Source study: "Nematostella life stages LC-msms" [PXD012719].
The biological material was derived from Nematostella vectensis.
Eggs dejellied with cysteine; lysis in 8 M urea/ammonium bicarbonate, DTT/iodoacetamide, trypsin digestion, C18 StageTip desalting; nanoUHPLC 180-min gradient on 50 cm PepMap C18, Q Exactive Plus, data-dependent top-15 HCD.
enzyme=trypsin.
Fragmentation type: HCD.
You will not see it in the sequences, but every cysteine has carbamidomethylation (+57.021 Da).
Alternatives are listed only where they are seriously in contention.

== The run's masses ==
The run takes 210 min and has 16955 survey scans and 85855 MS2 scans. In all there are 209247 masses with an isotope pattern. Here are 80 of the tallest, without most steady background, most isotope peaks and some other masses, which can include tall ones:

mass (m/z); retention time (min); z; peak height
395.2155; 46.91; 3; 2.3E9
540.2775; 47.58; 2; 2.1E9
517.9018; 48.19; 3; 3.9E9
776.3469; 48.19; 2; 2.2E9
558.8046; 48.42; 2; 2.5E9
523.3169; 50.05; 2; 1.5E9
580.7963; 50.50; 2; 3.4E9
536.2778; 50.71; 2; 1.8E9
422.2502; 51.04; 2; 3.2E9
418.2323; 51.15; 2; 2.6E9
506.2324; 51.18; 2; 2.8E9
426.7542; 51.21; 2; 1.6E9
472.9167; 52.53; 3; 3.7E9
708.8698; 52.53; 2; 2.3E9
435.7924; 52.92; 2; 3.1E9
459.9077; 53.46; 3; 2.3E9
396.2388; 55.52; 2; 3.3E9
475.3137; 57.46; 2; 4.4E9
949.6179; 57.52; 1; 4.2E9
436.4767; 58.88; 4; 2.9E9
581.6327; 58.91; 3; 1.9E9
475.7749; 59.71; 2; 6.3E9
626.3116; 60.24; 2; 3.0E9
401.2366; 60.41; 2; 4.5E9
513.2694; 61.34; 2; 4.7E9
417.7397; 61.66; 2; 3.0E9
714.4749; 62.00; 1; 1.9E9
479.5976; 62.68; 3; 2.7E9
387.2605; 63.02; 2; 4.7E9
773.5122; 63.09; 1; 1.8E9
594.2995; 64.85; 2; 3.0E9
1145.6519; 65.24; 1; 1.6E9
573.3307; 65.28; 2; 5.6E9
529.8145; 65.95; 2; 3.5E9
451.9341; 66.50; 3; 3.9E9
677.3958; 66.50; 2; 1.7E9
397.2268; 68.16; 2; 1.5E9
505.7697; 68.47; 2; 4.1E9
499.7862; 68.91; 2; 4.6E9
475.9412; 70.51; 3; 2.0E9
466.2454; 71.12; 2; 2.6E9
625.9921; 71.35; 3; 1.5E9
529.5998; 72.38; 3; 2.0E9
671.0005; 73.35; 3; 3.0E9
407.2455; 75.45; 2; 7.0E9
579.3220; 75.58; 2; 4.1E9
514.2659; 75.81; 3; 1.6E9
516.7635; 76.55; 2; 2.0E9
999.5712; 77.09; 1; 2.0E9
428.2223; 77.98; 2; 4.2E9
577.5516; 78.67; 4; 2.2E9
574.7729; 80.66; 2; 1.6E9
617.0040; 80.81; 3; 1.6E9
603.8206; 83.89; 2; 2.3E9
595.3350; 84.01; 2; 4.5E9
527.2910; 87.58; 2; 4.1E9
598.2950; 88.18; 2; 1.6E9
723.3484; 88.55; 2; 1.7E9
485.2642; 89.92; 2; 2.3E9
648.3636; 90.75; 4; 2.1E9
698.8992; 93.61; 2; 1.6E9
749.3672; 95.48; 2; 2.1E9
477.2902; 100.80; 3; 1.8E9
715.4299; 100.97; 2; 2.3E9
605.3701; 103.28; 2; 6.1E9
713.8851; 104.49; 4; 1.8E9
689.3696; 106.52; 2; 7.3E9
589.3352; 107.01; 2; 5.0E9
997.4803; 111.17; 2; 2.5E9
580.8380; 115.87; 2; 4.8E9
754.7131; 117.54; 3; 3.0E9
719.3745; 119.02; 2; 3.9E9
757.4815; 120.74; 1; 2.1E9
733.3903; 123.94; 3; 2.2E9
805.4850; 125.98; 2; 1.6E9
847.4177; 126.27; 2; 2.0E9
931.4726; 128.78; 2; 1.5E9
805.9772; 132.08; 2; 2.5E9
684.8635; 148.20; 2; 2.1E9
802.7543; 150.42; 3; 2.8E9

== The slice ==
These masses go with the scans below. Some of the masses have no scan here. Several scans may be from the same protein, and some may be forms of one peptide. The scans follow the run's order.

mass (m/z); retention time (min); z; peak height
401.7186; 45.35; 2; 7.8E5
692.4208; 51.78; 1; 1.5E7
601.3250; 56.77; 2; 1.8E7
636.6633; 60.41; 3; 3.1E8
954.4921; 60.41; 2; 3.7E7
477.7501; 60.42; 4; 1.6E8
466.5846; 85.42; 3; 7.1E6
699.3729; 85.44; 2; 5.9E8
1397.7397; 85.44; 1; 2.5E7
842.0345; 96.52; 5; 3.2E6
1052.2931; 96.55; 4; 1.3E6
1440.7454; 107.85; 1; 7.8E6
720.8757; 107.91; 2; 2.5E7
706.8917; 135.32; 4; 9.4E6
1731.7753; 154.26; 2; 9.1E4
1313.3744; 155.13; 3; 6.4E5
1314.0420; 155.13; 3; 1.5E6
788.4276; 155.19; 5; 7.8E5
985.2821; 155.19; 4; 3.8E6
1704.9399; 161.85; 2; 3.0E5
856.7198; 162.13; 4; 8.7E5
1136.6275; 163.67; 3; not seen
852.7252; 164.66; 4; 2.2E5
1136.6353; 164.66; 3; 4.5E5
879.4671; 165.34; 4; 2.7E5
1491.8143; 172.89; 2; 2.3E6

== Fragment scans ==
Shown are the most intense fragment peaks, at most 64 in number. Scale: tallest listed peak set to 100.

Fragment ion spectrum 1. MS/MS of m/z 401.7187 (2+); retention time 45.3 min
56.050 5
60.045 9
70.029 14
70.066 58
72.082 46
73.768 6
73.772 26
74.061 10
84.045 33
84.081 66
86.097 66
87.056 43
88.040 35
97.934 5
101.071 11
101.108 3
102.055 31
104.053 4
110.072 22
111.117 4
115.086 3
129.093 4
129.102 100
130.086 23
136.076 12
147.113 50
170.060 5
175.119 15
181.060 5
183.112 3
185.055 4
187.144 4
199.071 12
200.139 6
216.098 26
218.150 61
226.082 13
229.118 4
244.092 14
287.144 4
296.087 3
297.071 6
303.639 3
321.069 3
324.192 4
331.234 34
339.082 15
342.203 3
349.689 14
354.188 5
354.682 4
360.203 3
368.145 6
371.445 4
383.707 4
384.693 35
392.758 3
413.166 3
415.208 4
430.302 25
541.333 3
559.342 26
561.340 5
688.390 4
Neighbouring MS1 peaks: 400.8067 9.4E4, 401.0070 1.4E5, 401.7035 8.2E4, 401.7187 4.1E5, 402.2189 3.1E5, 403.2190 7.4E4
Matched peaks:
  147.113 y1
  218.150 y2
  331.234 y3
  430.302 y4
  559.342 y5
  688.390 y6
  244.092 b2
  129.102 y1-H2O
  130.086 y1-NH3
  200.139 y2-H2O
  541.333 y5-H2O
  226.082 b2-H2O
  87.056 a1
  216.098 a2
  324.192 internal EVL-H2O
  342.203 internal EVL
  72.082 Imm-V
  84.045 Imm-E-H2O
  84.081 Imm-K-NH3
  86.097 Imm-L/I
  101.108 Imm-K
  102.055 Imm-E
ID: NEEVLAK (confidence 95%)
Source protein: Uncharacterized protein (NEMVEDRAFT_v1g60452, A7T4G1)

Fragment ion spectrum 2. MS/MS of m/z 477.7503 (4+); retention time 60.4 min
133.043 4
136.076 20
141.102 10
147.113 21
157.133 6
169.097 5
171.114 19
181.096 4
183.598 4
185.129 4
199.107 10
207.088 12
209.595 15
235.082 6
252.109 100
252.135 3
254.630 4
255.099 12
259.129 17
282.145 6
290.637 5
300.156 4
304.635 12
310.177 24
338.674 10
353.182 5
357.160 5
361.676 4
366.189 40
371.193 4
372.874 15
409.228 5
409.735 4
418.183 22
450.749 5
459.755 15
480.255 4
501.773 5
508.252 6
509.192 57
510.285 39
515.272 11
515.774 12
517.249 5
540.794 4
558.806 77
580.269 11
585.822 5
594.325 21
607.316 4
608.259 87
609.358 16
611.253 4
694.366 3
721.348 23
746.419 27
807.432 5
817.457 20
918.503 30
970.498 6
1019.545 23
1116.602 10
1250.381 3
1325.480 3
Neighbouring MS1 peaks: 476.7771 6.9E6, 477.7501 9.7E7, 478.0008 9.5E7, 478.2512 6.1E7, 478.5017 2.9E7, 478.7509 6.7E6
Matched peaks:
  147.113 y1
  310.177 y2
  510.285 y4
  609.358 y5
  746.419 y6
  817.457 y7
  409.228 y7^2
  918.503 y8
  459.755 y8^2
  1019.545 y9
  1116.602 y10
  558.806 y10^2
  372.874 y10^3
  594.325 y11^2
  252.109 b2
  509.192 b4
  255.099 b4^2
  608.259 b5
  304.635 b5^2
  721.348 b6
  450.749 y8-H2O^2
  501.773 y9-NH3^2
  235.082 b2-NH3
  580.269 a5
  141.102 internal AP-CO
  157.133 internal LA-CO
  169.097 internal AP
  171.114 internal PT-CO
  181.096 internal PT-H2O
  185.129 internal LA
  199.107 internal PT
  282.145 internal PTT-H2O
  300.156 internal PTT
  357.160 internal PCV
  371.193 internal APTT
  508.252 internal PTTAH
  607.316 internal PTTAHV
  133.043 Imm-C(cam)
  136.076 Imm-Y
ID: HNPCVLAPTTAHVSLYK (confidence 99%)
Source protein: Uncharacterized protein (NEMVEDRAFT_v1g60452, A7T4G1)

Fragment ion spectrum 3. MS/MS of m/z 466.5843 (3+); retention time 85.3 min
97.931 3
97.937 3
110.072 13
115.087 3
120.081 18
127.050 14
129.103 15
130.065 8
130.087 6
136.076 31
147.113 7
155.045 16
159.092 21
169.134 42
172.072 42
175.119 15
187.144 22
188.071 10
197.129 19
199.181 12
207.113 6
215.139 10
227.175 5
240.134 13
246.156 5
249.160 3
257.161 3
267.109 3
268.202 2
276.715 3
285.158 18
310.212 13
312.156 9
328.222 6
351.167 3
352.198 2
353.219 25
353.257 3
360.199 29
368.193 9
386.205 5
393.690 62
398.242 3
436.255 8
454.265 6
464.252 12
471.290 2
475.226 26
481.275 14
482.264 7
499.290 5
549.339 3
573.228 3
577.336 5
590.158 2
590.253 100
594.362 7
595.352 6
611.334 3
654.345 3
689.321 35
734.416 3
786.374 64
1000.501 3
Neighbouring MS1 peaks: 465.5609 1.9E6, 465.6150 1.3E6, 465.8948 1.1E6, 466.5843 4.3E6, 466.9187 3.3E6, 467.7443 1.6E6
Matched peaks:
  175.119 y1
  246.156 y2
  360.199 y3
  475.226 y4
  590.253 y5
  689.321 y6
  786.374 y7
  393.690 y7^2
  1000.501 y9
  172.072 b2
  285.158 b3
  398.242 b4
  499.290 b5
  573.228 y5-NH3
  155.045 b2-NH3
  481.275 b5-H2O
  482.264 b5-NH3
  594.362 b6-H2O
  257.161 a3
  471.290 a5
  169.134 internal PV-CO
  187.144 internal IT-CO
  197.129 internal PV
  199.181 internal LI-CO
  215.139 internal IT
  227.175 internal LI
  310.212 internal IPV
  312.156 internal PVD
  328.222 internal LIT
ID: GNLITIPVDDNAR (confidence 99%)
Source protein: Uncharacterized protein (NEMVEDRAFT_v1g60452, A7T4G1)

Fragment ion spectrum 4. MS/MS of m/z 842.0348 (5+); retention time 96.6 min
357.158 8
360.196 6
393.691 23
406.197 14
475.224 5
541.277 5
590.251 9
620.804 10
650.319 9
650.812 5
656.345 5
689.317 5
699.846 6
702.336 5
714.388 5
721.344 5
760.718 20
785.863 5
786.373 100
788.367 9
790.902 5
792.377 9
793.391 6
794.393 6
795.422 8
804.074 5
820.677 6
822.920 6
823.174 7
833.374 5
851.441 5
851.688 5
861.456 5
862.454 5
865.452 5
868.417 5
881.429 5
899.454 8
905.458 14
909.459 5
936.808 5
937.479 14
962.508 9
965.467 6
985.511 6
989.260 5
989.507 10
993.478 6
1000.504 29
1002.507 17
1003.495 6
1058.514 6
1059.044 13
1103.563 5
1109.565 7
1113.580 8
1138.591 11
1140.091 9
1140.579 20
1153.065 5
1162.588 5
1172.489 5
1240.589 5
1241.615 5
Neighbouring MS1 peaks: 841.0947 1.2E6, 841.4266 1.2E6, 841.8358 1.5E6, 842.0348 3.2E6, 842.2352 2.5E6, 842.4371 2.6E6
Matched peaks:
  360.196 y3
  475.224 y4
  590.251 y5
  689.317 y6
  786.373 y7
  393.691 y7^2
  899.454 y8
  1000.504 y9
  1113.580 y10
  721.344 b6
  792.377 b7
  650.319 b12^2
  699.846 b13^2
  881.429 b16^2
  790.902 b15-H2O^2
  965.467 b18-NH3^2
  357.158 internal PCV
  541.277 internal PCVLA
ID: HNPCVLAPTTAHVSLYKGCTILGMGKGNLITIPVDDNAR via the M+2 peak (confidence 75%) / HNPCVLAPTTAHVSLYKGCTILGMGKGN[+0.9840]LITIPVDDNAR via the M+1 peak (confidence 15%)
A deamidated peptide is hard to tell from a heavier isotope of the unmodified one.
Source protein: Uncharacterized protein (NEMVEDRAFT_v1g60452, A7T4G1)

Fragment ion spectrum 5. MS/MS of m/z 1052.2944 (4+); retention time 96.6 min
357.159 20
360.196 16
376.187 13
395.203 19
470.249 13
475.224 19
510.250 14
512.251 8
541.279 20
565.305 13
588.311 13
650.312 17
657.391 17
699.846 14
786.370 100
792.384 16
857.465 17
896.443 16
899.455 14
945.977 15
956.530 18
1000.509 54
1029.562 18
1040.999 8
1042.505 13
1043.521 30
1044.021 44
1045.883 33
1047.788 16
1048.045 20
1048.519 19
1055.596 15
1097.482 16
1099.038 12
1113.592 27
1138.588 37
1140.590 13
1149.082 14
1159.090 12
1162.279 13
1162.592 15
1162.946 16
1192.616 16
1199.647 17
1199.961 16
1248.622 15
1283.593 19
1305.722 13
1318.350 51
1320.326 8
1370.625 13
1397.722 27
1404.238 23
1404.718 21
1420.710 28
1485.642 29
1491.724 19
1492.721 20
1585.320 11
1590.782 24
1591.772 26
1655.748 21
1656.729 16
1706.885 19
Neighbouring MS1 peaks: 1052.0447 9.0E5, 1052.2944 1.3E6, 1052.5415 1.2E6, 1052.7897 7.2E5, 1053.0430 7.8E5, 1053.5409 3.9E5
Matched peaks:
  360.196 y3
  475.224 y4
  786.370 y7
  899.455 y8
  1000.509 y9
  1113.592 y10
  1397.722 y13
  857.465 y16^2
  1706.885 y32^2
  1199.647 y34^3
  1318.350 y37^3
  792.384 b7
  650.312 b12^2
  699.846 b13^2
  1404.238 b26^2
  1320.326 b37^3
  1149.082 y22-H2O^2
  357.159 internal PCV
  395.203 internal AHVS
  541.279 internal PCVLA
ID: HNPCVLAPTTAHVSLYKGCTILGMGKGNLITIPVDDNAR via the M+2 peak (confidence 90%)
Source protein: Uncharacterized protein (NEMVEDRAFT_v1g60452, A7T4G1)

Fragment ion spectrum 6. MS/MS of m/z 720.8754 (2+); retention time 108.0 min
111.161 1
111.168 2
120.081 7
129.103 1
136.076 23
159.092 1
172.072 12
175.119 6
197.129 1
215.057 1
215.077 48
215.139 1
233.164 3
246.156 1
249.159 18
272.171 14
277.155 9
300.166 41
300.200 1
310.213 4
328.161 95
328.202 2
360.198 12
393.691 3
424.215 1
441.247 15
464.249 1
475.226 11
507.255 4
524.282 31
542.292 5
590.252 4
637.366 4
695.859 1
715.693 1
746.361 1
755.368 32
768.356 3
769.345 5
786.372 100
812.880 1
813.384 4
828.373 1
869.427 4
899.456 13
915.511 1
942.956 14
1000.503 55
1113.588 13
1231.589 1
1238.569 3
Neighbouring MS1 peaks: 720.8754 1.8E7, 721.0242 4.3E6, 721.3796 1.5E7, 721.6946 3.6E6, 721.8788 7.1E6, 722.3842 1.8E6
Compared with scan 3, this peptide measures about 43.01 Da heavier. Recurring here: that scan's y1, y2, y3, y4, y5, y7, y7^2 and y9. Shifted by that mass: scan 3's b2 to 215.077, b3 to 328.161, b4 to 441.247, b5 to 542.292.
Matched peaks:
  175.119 y1
  246.156 y2
  360.198 y3
  475.226 y4
  590.252 y5
  786.372 y7
  393.691 y7^2
  899.456 y8
  1000.503 y9
  1113.588 y10
  215.077 b2
  328.161 b3
  441.247 b4
  542.292 b5
  768.356 y7-H2O
  769.345 y7-NH3
  424.215 b4-NH3
  524.282 b5-H2O
  637.366 b6-H2O
  300.166 a3
  197.129 internal PV
  215.139 internal IT
  310.213 internal IPV
ID: [+43.0058]-GNLITIPVDDNAR (confidence 85%) / something unlisted (confidence 15%)
Source protein: Uncharacterized protein (NEMVEDRAFT_v1g60452, A7T4G1)

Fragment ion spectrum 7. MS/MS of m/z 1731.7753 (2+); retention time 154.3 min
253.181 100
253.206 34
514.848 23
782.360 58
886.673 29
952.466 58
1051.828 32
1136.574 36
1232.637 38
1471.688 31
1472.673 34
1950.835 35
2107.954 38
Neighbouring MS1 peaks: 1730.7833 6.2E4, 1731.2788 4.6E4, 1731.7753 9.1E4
Matched peaks:
  782.360 y6
  952.466 y8
  1471.688 y13
  2107.954 y19
ID: VSAMCGMTSSDLLGVMAN[+0.9840]YGYDAIGIQTFCAR via the M+2 peak (confidence 60%) / something unlisted (confidence 40%)
Source protein: Uncharacterized protein (NEMVEDRAFT_v1g60452, A7T4G1), if the peptide is right

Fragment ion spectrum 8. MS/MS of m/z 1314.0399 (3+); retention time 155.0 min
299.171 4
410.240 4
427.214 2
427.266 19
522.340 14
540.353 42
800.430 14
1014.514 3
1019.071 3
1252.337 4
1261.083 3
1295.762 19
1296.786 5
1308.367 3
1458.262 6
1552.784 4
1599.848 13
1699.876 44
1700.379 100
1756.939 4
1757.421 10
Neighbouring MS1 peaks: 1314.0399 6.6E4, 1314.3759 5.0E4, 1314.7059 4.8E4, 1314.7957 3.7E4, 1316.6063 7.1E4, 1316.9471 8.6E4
Matched peaks:
  1599.848 y13
  800.430 y13^2
  1699.876 y31^2
  299.171 b3
  427.266 b4
  540.353 b5
  410.240 b4-NH3
  522.340 b5-H2O
  1700.379 y31^2+i
ID: LANKIPVVSVIAIMGTTEESAVDPLTDILELRNEMR via the M+2 peak (confidence 60%) / something unlisted (confidence 40%)
Source protein: Uncharacterized protein (NEMVEDRAFT_v1g60452, A7T4G1), if the peptide is right

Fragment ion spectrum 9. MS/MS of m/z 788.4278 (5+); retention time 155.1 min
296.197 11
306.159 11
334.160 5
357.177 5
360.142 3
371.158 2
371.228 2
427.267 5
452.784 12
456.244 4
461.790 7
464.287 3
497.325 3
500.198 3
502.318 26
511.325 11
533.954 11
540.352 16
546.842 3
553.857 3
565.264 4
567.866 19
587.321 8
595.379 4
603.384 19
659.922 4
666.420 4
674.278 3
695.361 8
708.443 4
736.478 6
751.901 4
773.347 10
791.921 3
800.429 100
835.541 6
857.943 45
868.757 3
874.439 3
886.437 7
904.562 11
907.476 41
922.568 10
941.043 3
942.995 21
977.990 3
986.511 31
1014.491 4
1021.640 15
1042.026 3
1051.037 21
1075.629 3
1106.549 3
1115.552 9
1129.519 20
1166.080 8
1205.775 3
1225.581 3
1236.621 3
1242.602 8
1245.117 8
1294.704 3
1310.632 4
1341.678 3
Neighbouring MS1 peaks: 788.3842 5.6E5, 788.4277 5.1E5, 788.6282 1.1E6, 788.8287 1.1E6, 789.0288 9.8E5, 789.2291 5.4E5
Matched peaks:
  306.159 y2
  587.321 y9^2
  695.361 y11^2
  751.901 y12^2
  800.429 y13^2
  533.954 y13^3
  857.943 y14^2
  907.476 y15^2
  942.995 y16^2
  986.511 y17^2
  1051.037 y18^2
  1115.552 y19^2
  1166.080 y20^2
  1245.117 y22^2
  1310.632 y23^2
  427.267 b4
  540.352 b5
  736.478 b7
  835.541 b8
  922.568 b9
  461.790 b9^2
  1021.640 b10
  511.325 b10^2
  567.866 b11^2
  1205.775 b12
  603.384 b12^2
  659.922 b13^2
  791.921 y13-NH3^2
  977.990 y17-NH3^2
  1042.026 y18-H2O^2
  1106.549 y19-H2O^2
  904.562 b9-H2O
  452.784 b9-H2O^2
  502.318 b10-H2O^2
  296.197 internal PVV
  360.142 internal TEE
  371.228 internal SVIA
  595.379 internal PVVSVI
ID: LANKIPVVSVIAIMGTTEESAVDPLTDILELRNEMR (confidence 99%)
Source protein: Uncharacterized protein (NEMVEDRAFT_v1g60452, A7T4G1)

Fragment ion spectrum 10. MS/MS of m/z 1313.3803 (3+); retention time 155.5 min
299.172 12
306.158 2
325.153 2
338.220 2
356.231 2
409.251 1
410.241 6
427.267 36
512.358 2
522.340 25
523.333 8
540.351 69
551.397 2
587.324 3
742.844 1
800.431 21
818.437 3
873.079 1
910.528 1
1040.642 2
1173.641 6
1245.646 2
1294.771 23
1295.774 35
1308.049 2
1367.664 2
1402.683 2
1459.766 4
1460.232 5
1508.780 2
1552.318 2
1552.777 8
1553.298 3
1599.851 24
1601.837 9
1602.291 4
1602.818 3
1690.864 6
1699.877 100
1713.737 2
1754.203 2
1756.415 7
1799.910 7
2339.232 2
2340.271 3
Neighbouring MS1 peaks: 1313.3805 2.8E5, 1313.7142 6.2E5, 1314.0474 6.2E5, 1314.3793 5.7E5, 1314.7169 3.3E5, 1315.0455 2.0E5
Same neutral mass as scan 9, at another charge and at about the same time. Recurring here: that scan's b4, b5, y2, y9^2 and y13^2.
Matched peaks:
  306.158 y2
  818.437 y6
  1173.641 y9
  587.324 y9^2
  1599.851 y13
  800.431 y13^2
  1402.683 y25^2
  1508.780 y27^2
  1601.837 y29^2
  1699.877 y31^2
  1756.415 y32^2
  299.172 b3
  427.267 b4
  540.351 b5
  2339.232 b23
  1690.864 y31-H2O^2
  409.251 b4-H2O
  410.241 b4-NH3
  522.340 b5-H2O
  523.333 b5-NH3
  910.528 b18-H2O^2
  1552.318 b30-NH3^2
  512.358 a5
  356.231 internal NKI
ID: LANKIPVVSVIAIMGTTEESAVDPLTDILELRNEMR (confidence 90%)
Source protein: Uncharacterized protein (NEMVEDRAFT_v1g60452, A7T4G1)

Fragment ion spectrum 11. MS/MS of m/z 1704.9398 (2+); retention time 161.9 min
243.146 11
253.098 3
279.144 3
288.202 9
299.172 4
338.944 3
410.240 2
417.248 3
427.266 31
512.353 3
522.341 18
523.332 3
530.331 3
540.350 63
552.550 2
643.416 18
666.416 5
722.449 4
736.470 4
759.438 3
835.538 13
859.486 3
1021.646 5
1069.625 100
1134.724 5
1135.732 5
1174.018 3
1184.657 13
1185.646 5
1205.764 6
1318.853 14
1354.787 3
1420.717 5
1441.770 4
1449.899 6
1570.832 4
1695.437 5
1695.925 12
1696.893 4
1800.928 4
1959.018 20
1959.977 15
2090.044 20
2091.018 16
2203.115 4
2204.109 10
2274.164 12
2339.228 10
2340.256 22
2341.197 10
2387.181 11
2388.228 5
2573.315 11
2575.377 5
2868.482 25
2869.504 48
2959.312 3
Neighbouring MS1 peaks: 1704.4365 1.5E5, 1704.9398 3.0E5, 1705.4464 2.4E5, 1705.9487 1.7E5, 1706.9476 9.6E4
Matched peaks:
  288.202 y2
  417.248 y3
  530.331 y4
  643.416 y5
  859.486 y7
  1069.625 y9
  1184.657 y10
  1441.770 y13
  1570.832 y14
  1800.928 y16
  1959.018 y18
  2090.044 y19
  2203.115 y20
  2274.164 y21
  2573.315 y24
  2868.482 y27
  299.172 b3
  427.266 b4
  540.350 b5
  736.470 b7
  835.538 b8
  1021.646 b10
  1134.724 b11
  1205.764 b12
  1318.853 b13
  1449.899 b14
  2339.228 b23
  410.240 b4-NH3
  522.341 b5-H2O
  523.332 b5-NH3
  512.353 a5
  1695.437 parent-H2O^2
  1695.925 parent-NH3^2
  243.146 internal NK
  1135.732 b11+i
  2204.109 y20+i
  2869.504 y27+i
ID: LANKIPVVSVIAIMGTTEESAVDPLTDILELR via the M+1 peak (confidence 99%)
Source protein: Uncharacterized protein (NEMVEDRAFT_v1g60452, A7T4G1)

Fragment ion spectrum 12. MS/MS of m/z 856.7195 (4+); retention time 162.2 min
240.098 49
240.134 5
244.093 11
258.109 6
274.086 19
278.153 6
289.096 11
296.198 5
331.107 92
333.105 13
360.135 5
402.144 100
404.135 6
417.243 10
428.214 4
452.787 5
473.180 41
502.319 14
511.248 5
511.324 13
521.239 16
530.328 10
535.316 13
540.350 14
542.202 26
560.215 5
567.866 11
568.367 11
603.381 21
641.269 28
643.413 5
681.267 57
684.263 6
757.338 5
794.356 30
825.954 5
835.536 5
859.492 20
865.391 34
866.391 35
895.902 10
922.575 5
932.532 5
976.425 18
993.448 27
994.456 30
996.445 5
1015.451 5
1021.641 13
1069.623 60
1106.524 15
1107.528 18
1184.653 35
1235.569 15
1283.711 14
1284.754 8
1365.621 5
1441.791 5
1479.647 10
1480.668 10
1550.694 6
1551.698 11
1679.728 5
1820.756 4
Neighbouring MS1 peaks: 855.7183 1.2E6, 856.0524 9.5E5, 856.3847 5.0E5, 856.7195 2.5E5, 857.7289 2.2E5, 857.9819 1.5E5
Against scan 9, the neutral mass is about 514.25 Da lighter. Recurring here: that scan's b5, b8, b9, b10, b10^2, b11^2 and b12^2.
Matched peaks:
  417.243 y3
  530.328 y4
  643.413 y5
  859.492 y7
  1069.623 y9
  535.316 y9^2
  1184.653 y10
  1283.711 y11
  1441.791 y13
  540.350 b5
  835.536 b8
  922.575 b9
  1021.641 b10
  511.324 b10^2
  567.866 b11^2
  603.381 b12^2
  452.787 b9-H2O^2
  502.319 b10-H2O^2
  296.198 internal PVV
  568.367 b11^2+i
ID: LANKIPVVSVIAIM[+15.9949]GTTEESAVDPLTDILELR (confidence 90%)
Source protein: Uncharacterized protein (NEMVEDRAFT_v1g60452, A7T4G1)

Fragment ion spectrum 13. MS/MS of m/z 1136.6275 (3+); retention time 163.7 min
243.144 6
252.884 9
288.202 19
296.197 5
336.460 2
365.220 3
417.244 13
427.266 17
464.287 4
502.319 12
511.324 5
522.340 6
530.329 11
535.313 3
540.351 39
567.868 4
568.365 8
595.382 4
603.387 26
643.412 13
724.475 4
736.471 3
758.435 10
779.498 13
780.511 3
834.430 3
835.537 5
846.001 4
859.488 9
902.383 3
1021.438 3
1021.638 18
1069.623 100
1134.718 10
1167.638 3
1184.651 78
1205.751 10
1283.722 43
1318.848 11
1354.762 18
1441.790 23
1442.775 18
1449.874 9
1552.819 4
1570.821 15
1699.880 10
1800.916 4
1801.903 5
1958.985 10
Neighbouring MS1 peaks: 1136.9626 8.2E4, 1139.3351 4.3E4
Against scan 12, this peptide measures about 15.99 Da lighter. Recurring here: that scan's y4, y5, y7, y9, y9^2, y10, y11 and y13.
Matched peaks:
  288.202 y2
  417.244 y3
  530.329 y4
  643.412 y5
  758.435 y6
  859.488 y7
  1069.623 y9
  535.313 y9^2
  1184.651 y10
  1283.722 y11
  1354.762 y12
  1441.790 y13
  1570.821 y14
  1699.880 y15
  1800.916 y16
  1958.985 y18
  427.266 b4
  540.351 b5
  736.471 b7
  835.537 b8
  1021.638 b10
  511.324 b10^2
  1134.718 b11
  567.868 b11^2
  1205.751 b12
  603.387 b12^2
  1318.848 b13
  1449.874 b14
  1167.638 y10-NH3
  1552.819 y14-H2O
  522.340 b5-H2O
  502.319 b10-H2O^2
  846.001 b17-H2O^2
  243.144 internal NK
  296.197 internal PVV
  595.382 internal PVVSVI
ID: LANKIPVVSVIAIMGTTEESAVDPLTDILELR (confidence 99%)
Source protein: Uncharacterized protein (NEMVEDRAFT_v1g60452, A7T4G1)

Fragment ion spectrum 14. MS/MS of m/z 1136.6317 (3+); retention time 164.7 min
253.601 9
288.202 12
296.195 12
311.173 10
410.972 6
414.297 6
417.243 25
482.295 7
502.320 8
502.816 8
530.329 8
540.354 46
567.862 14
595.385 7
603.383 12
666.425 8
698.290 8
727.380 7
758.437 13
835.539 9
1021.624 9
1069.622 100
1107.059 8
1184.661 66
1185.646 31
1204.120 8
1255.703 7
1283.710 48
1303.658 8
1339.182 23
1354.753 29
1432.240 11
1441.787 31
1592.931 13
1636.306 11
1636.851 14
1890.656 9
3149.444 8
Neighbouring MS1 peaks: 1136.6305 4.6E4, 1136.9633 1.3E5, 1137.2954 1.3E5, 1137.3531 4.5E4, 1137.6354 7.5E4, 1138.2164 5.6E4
Same precursor as scan 13. Recurring here: scan 13's y3, y4, y6, y9, y10, y11, y12 and y13.
Matched peaks:
  288.202 y2
  417.243 y3
  530.329 y4
  758.437 y6
  1069.622 y9
  1184.661 y10
  1283.710 y11
  1354.753 y12
  1441.787 y13
  540.354 b5
  835.539 b8
  1021.624 b10
  567.862 b11^2
  603.383 b12^2
  502.320 b10-H2O^2
  502.816 b10-NH3^2
  296.195 internal PVV
  482.295 internal PVVSV
ID: LANKIPVVSVIAIMGTTEESAVDPLTDILELR (confidence 90%)
Source protein: Uncharacterized protein (NEMVEDRAFT_v1g60452, A7T4G1)

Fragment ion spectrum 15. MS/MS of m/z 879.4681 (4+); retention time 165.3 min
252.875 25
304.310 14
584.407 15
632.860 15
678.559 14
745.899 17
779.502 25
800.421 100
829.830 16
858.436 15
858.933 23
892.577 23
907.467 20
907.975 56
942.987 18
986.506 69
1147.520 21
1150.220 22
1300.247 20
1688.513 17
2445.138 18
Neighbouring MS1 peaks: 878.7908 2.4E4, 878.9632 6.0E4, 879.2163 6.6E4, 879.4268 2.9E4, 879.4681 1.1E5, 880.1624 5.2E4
Matched peaks:
  800.421 y13^2
  907.467 y15^2
  942.987 y16^2
  986.506 y17^2
  779.502 b8
  892.577 b9
  907.975 y15^2+i
ID: IPVVSVIAIMGTTEESAVDPLTDILELRNEMR via the M+3 peak (confidence 60%) / something unlisted (confidence 40%)
Source protein: Uncharacterized protein (NEMVEDRAFT_v1g60452, A7T4G1), if the peptide is right

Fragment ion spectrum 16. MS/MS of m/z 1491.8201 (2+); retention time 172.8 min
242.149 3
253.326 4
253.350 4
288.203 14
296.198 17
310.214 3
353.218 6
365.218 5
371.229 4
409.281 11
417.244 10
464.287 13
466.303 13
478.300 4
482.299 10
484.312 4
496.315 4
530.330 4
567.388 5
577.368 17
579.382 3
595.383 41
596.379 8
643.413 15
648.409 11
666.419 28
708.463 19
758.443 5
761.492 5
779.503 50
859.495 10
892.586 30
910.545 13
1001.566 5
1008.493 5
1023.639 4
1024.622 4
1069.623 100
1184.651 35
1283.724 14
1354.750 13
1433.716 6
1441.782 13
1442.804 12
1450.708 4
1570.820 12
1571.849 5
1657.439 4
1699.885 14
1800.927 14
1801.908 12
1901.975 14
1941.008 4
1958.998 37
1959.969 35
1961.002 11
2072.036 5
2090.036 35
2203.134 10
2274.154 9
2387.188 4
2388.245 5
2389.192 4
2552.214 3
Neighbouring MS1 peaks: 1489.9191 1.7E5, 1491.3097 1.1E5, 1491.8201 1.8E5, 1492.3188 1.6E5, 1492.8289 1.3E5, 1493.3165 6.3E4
Matched peaks:
  288.203 y2
  417.244 y3
  530.330 y4
  643.413 y5
  758.443 y6
  859.495 y7
  1069.623 y9
  1184.651 y10
  1283.724 y11
  1354.750 y12
  1441.782 y13
  1570.820 y14
  1699.885 y15
  1800.927 y16
  1901.975 y17
  1958.998 y18
  2090.036 y19
  2203.134 y20
  2274.154 y21
  310.214 b3
  409.281 b4
  496.315 b5
  595.383 b6
  708.463 b7
  779.503 b8
  892.586 b9
  1023.639 b10
  1941.008 y18-H2O
  2072.036 y19-H2O
  478.300 b5-H2O
  577.368 b6-H2O
  761.492 b8-H2O
  567.388 a6
  296.198 internal PVV
  371.229 internal SVIA
  482.299 internal PVVSV
ID: IPVVSVIAIMGTTEESAVDPLTDILELR via the M+1 peak (confidence 90%)
Source protein: Uncharacterized protein (NEMVEDRAFT_v1g60452, A7T4G1)

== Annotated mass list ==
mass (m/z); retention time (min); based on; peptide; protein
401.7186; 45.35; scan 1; NEEVLAK; Uncharacterized protein (A7T4G1)
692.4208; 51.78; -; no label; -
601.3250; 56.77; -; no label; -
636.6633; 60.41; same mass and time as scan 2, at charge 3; HNPCVLAPTTAHVSLYK; Uncharacterized protein (A7T4G1)
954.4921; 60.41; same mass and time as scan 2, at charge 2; HNPCVLAPTTAHVSLYK; Uncharacterized protein (A7T4G1)
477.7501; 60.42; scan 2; HNPCVLAPTTAHVSLYK; Uncharacterized protein (A7T4G1)
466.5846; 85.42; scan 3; GNLITIPVDDNAR; Uncharacterized protein (A7T4G1)
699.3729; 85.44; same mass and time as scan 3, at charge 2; GNLITIPVDDNAR; Uncharacterized protein (A7T4G1)
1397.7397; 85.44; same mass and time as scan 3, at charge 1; GNLITIPVDDNAR; Uncharacterized protein (A7T4G1)
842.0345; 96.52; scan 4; HNPCVLAPTTAHVSLYKGCTILGMGKGNLITIPVDDNAR via the M+2 peak (uncertain); Uncharacterized protein (A7T4G1)
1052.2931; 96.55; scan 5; HNPCVLAPTTAHVSLYKGCTILGMGKGNLITIPVDDNAR via the M+2 peak; Uncharacterized protein (A7T4G1)
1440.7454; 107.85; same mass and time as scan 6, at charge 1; [+43.0058]-GNLITIPVDDNAR; Uncharacterized protein (A7T4G1)
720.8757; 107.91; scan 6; [+43.0058]-GNLITIPVDDNAR; Uncharacterized protein (A7T4G1)
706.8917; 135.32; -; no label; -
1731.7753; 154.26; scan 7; VSAMCGMTSSDLLGVMAN[+0.9840]YGYDAIGIQTFCAR via the M+2 peak (uncertain); Uncharacterized protein (A7T4G1), if the peptide is right
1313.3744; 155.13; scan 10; LANKIPVVSVIAIMGTTEESAVDPLTDILELRNEMR; Uncharacterized protein (A7T4G1)
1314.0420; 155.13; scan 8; LANKIPVVSVIAIMGTTEESAVDPLTDILELRNEMR via the M+2 peak (uncertain); Uncharacterized protein (A7T4G1), if the peptide is right
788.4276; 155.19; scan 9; LANKIPVVSVIAIMGTTEESAVDPLTDILELRNEMR; Uncharacterized protein (A7T4G1)
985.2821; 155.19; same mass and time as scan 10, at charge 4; LANKIPVVSVIAIMGTTEESAVDPLTDILELRNEMR; Uncharacterized protein (A7T4G1)
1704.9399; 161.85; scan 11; LANKIPVVSVIAIMGTTEESAVDPLTDILELR via the M+1 peak; Uncharacterized protein (A7T4G1)
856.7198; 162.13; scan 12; LANKIPVVSVIAIM[+15.9949]GTTEESAVDPLTDILELR; Uncharacterized protein (A7T4G1)
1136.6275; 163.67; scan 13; LANKIPVVSVIAIMGTTEESAVDPLTDILELR; Uncharacterized protein (A7T4G1)
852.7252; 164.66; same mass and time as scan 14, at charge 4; LANKIPVVSVIAIMGTTEESAVDPLTDILELR; Uncharacterized protein (A7T4G1)
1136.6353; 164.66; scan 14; LANKIPVVSVIAIMGTTEESAVDPLTDILELR; Uncharacterized protein (A7T4G1)
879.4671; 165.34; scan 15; IPVVSVIAIMGTTEESAVDPLTDILELRNEMR via the M+3 peak (uncertain); Uncharacterized protein (A7T4G1), if the peptide is right
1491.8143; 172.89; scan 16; IPVVSVIAIMGTTEESAVDPLTDILELR via the M+1 peak; Uncharacterized protein (A7T4G1)

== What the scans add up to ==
- Scans 1, 2, 3, 4, 5, 6, 9, 10, 11, 12, 13, 14 and 16: 7 peptides of Uncharacterized protein (NEMVEDRAFT_v1g60452, A7T4G1). These scans cover residues 192-198, 274-312 and 326-361 of its 592 residues. Scans 7, 8 and 15 may belong here too.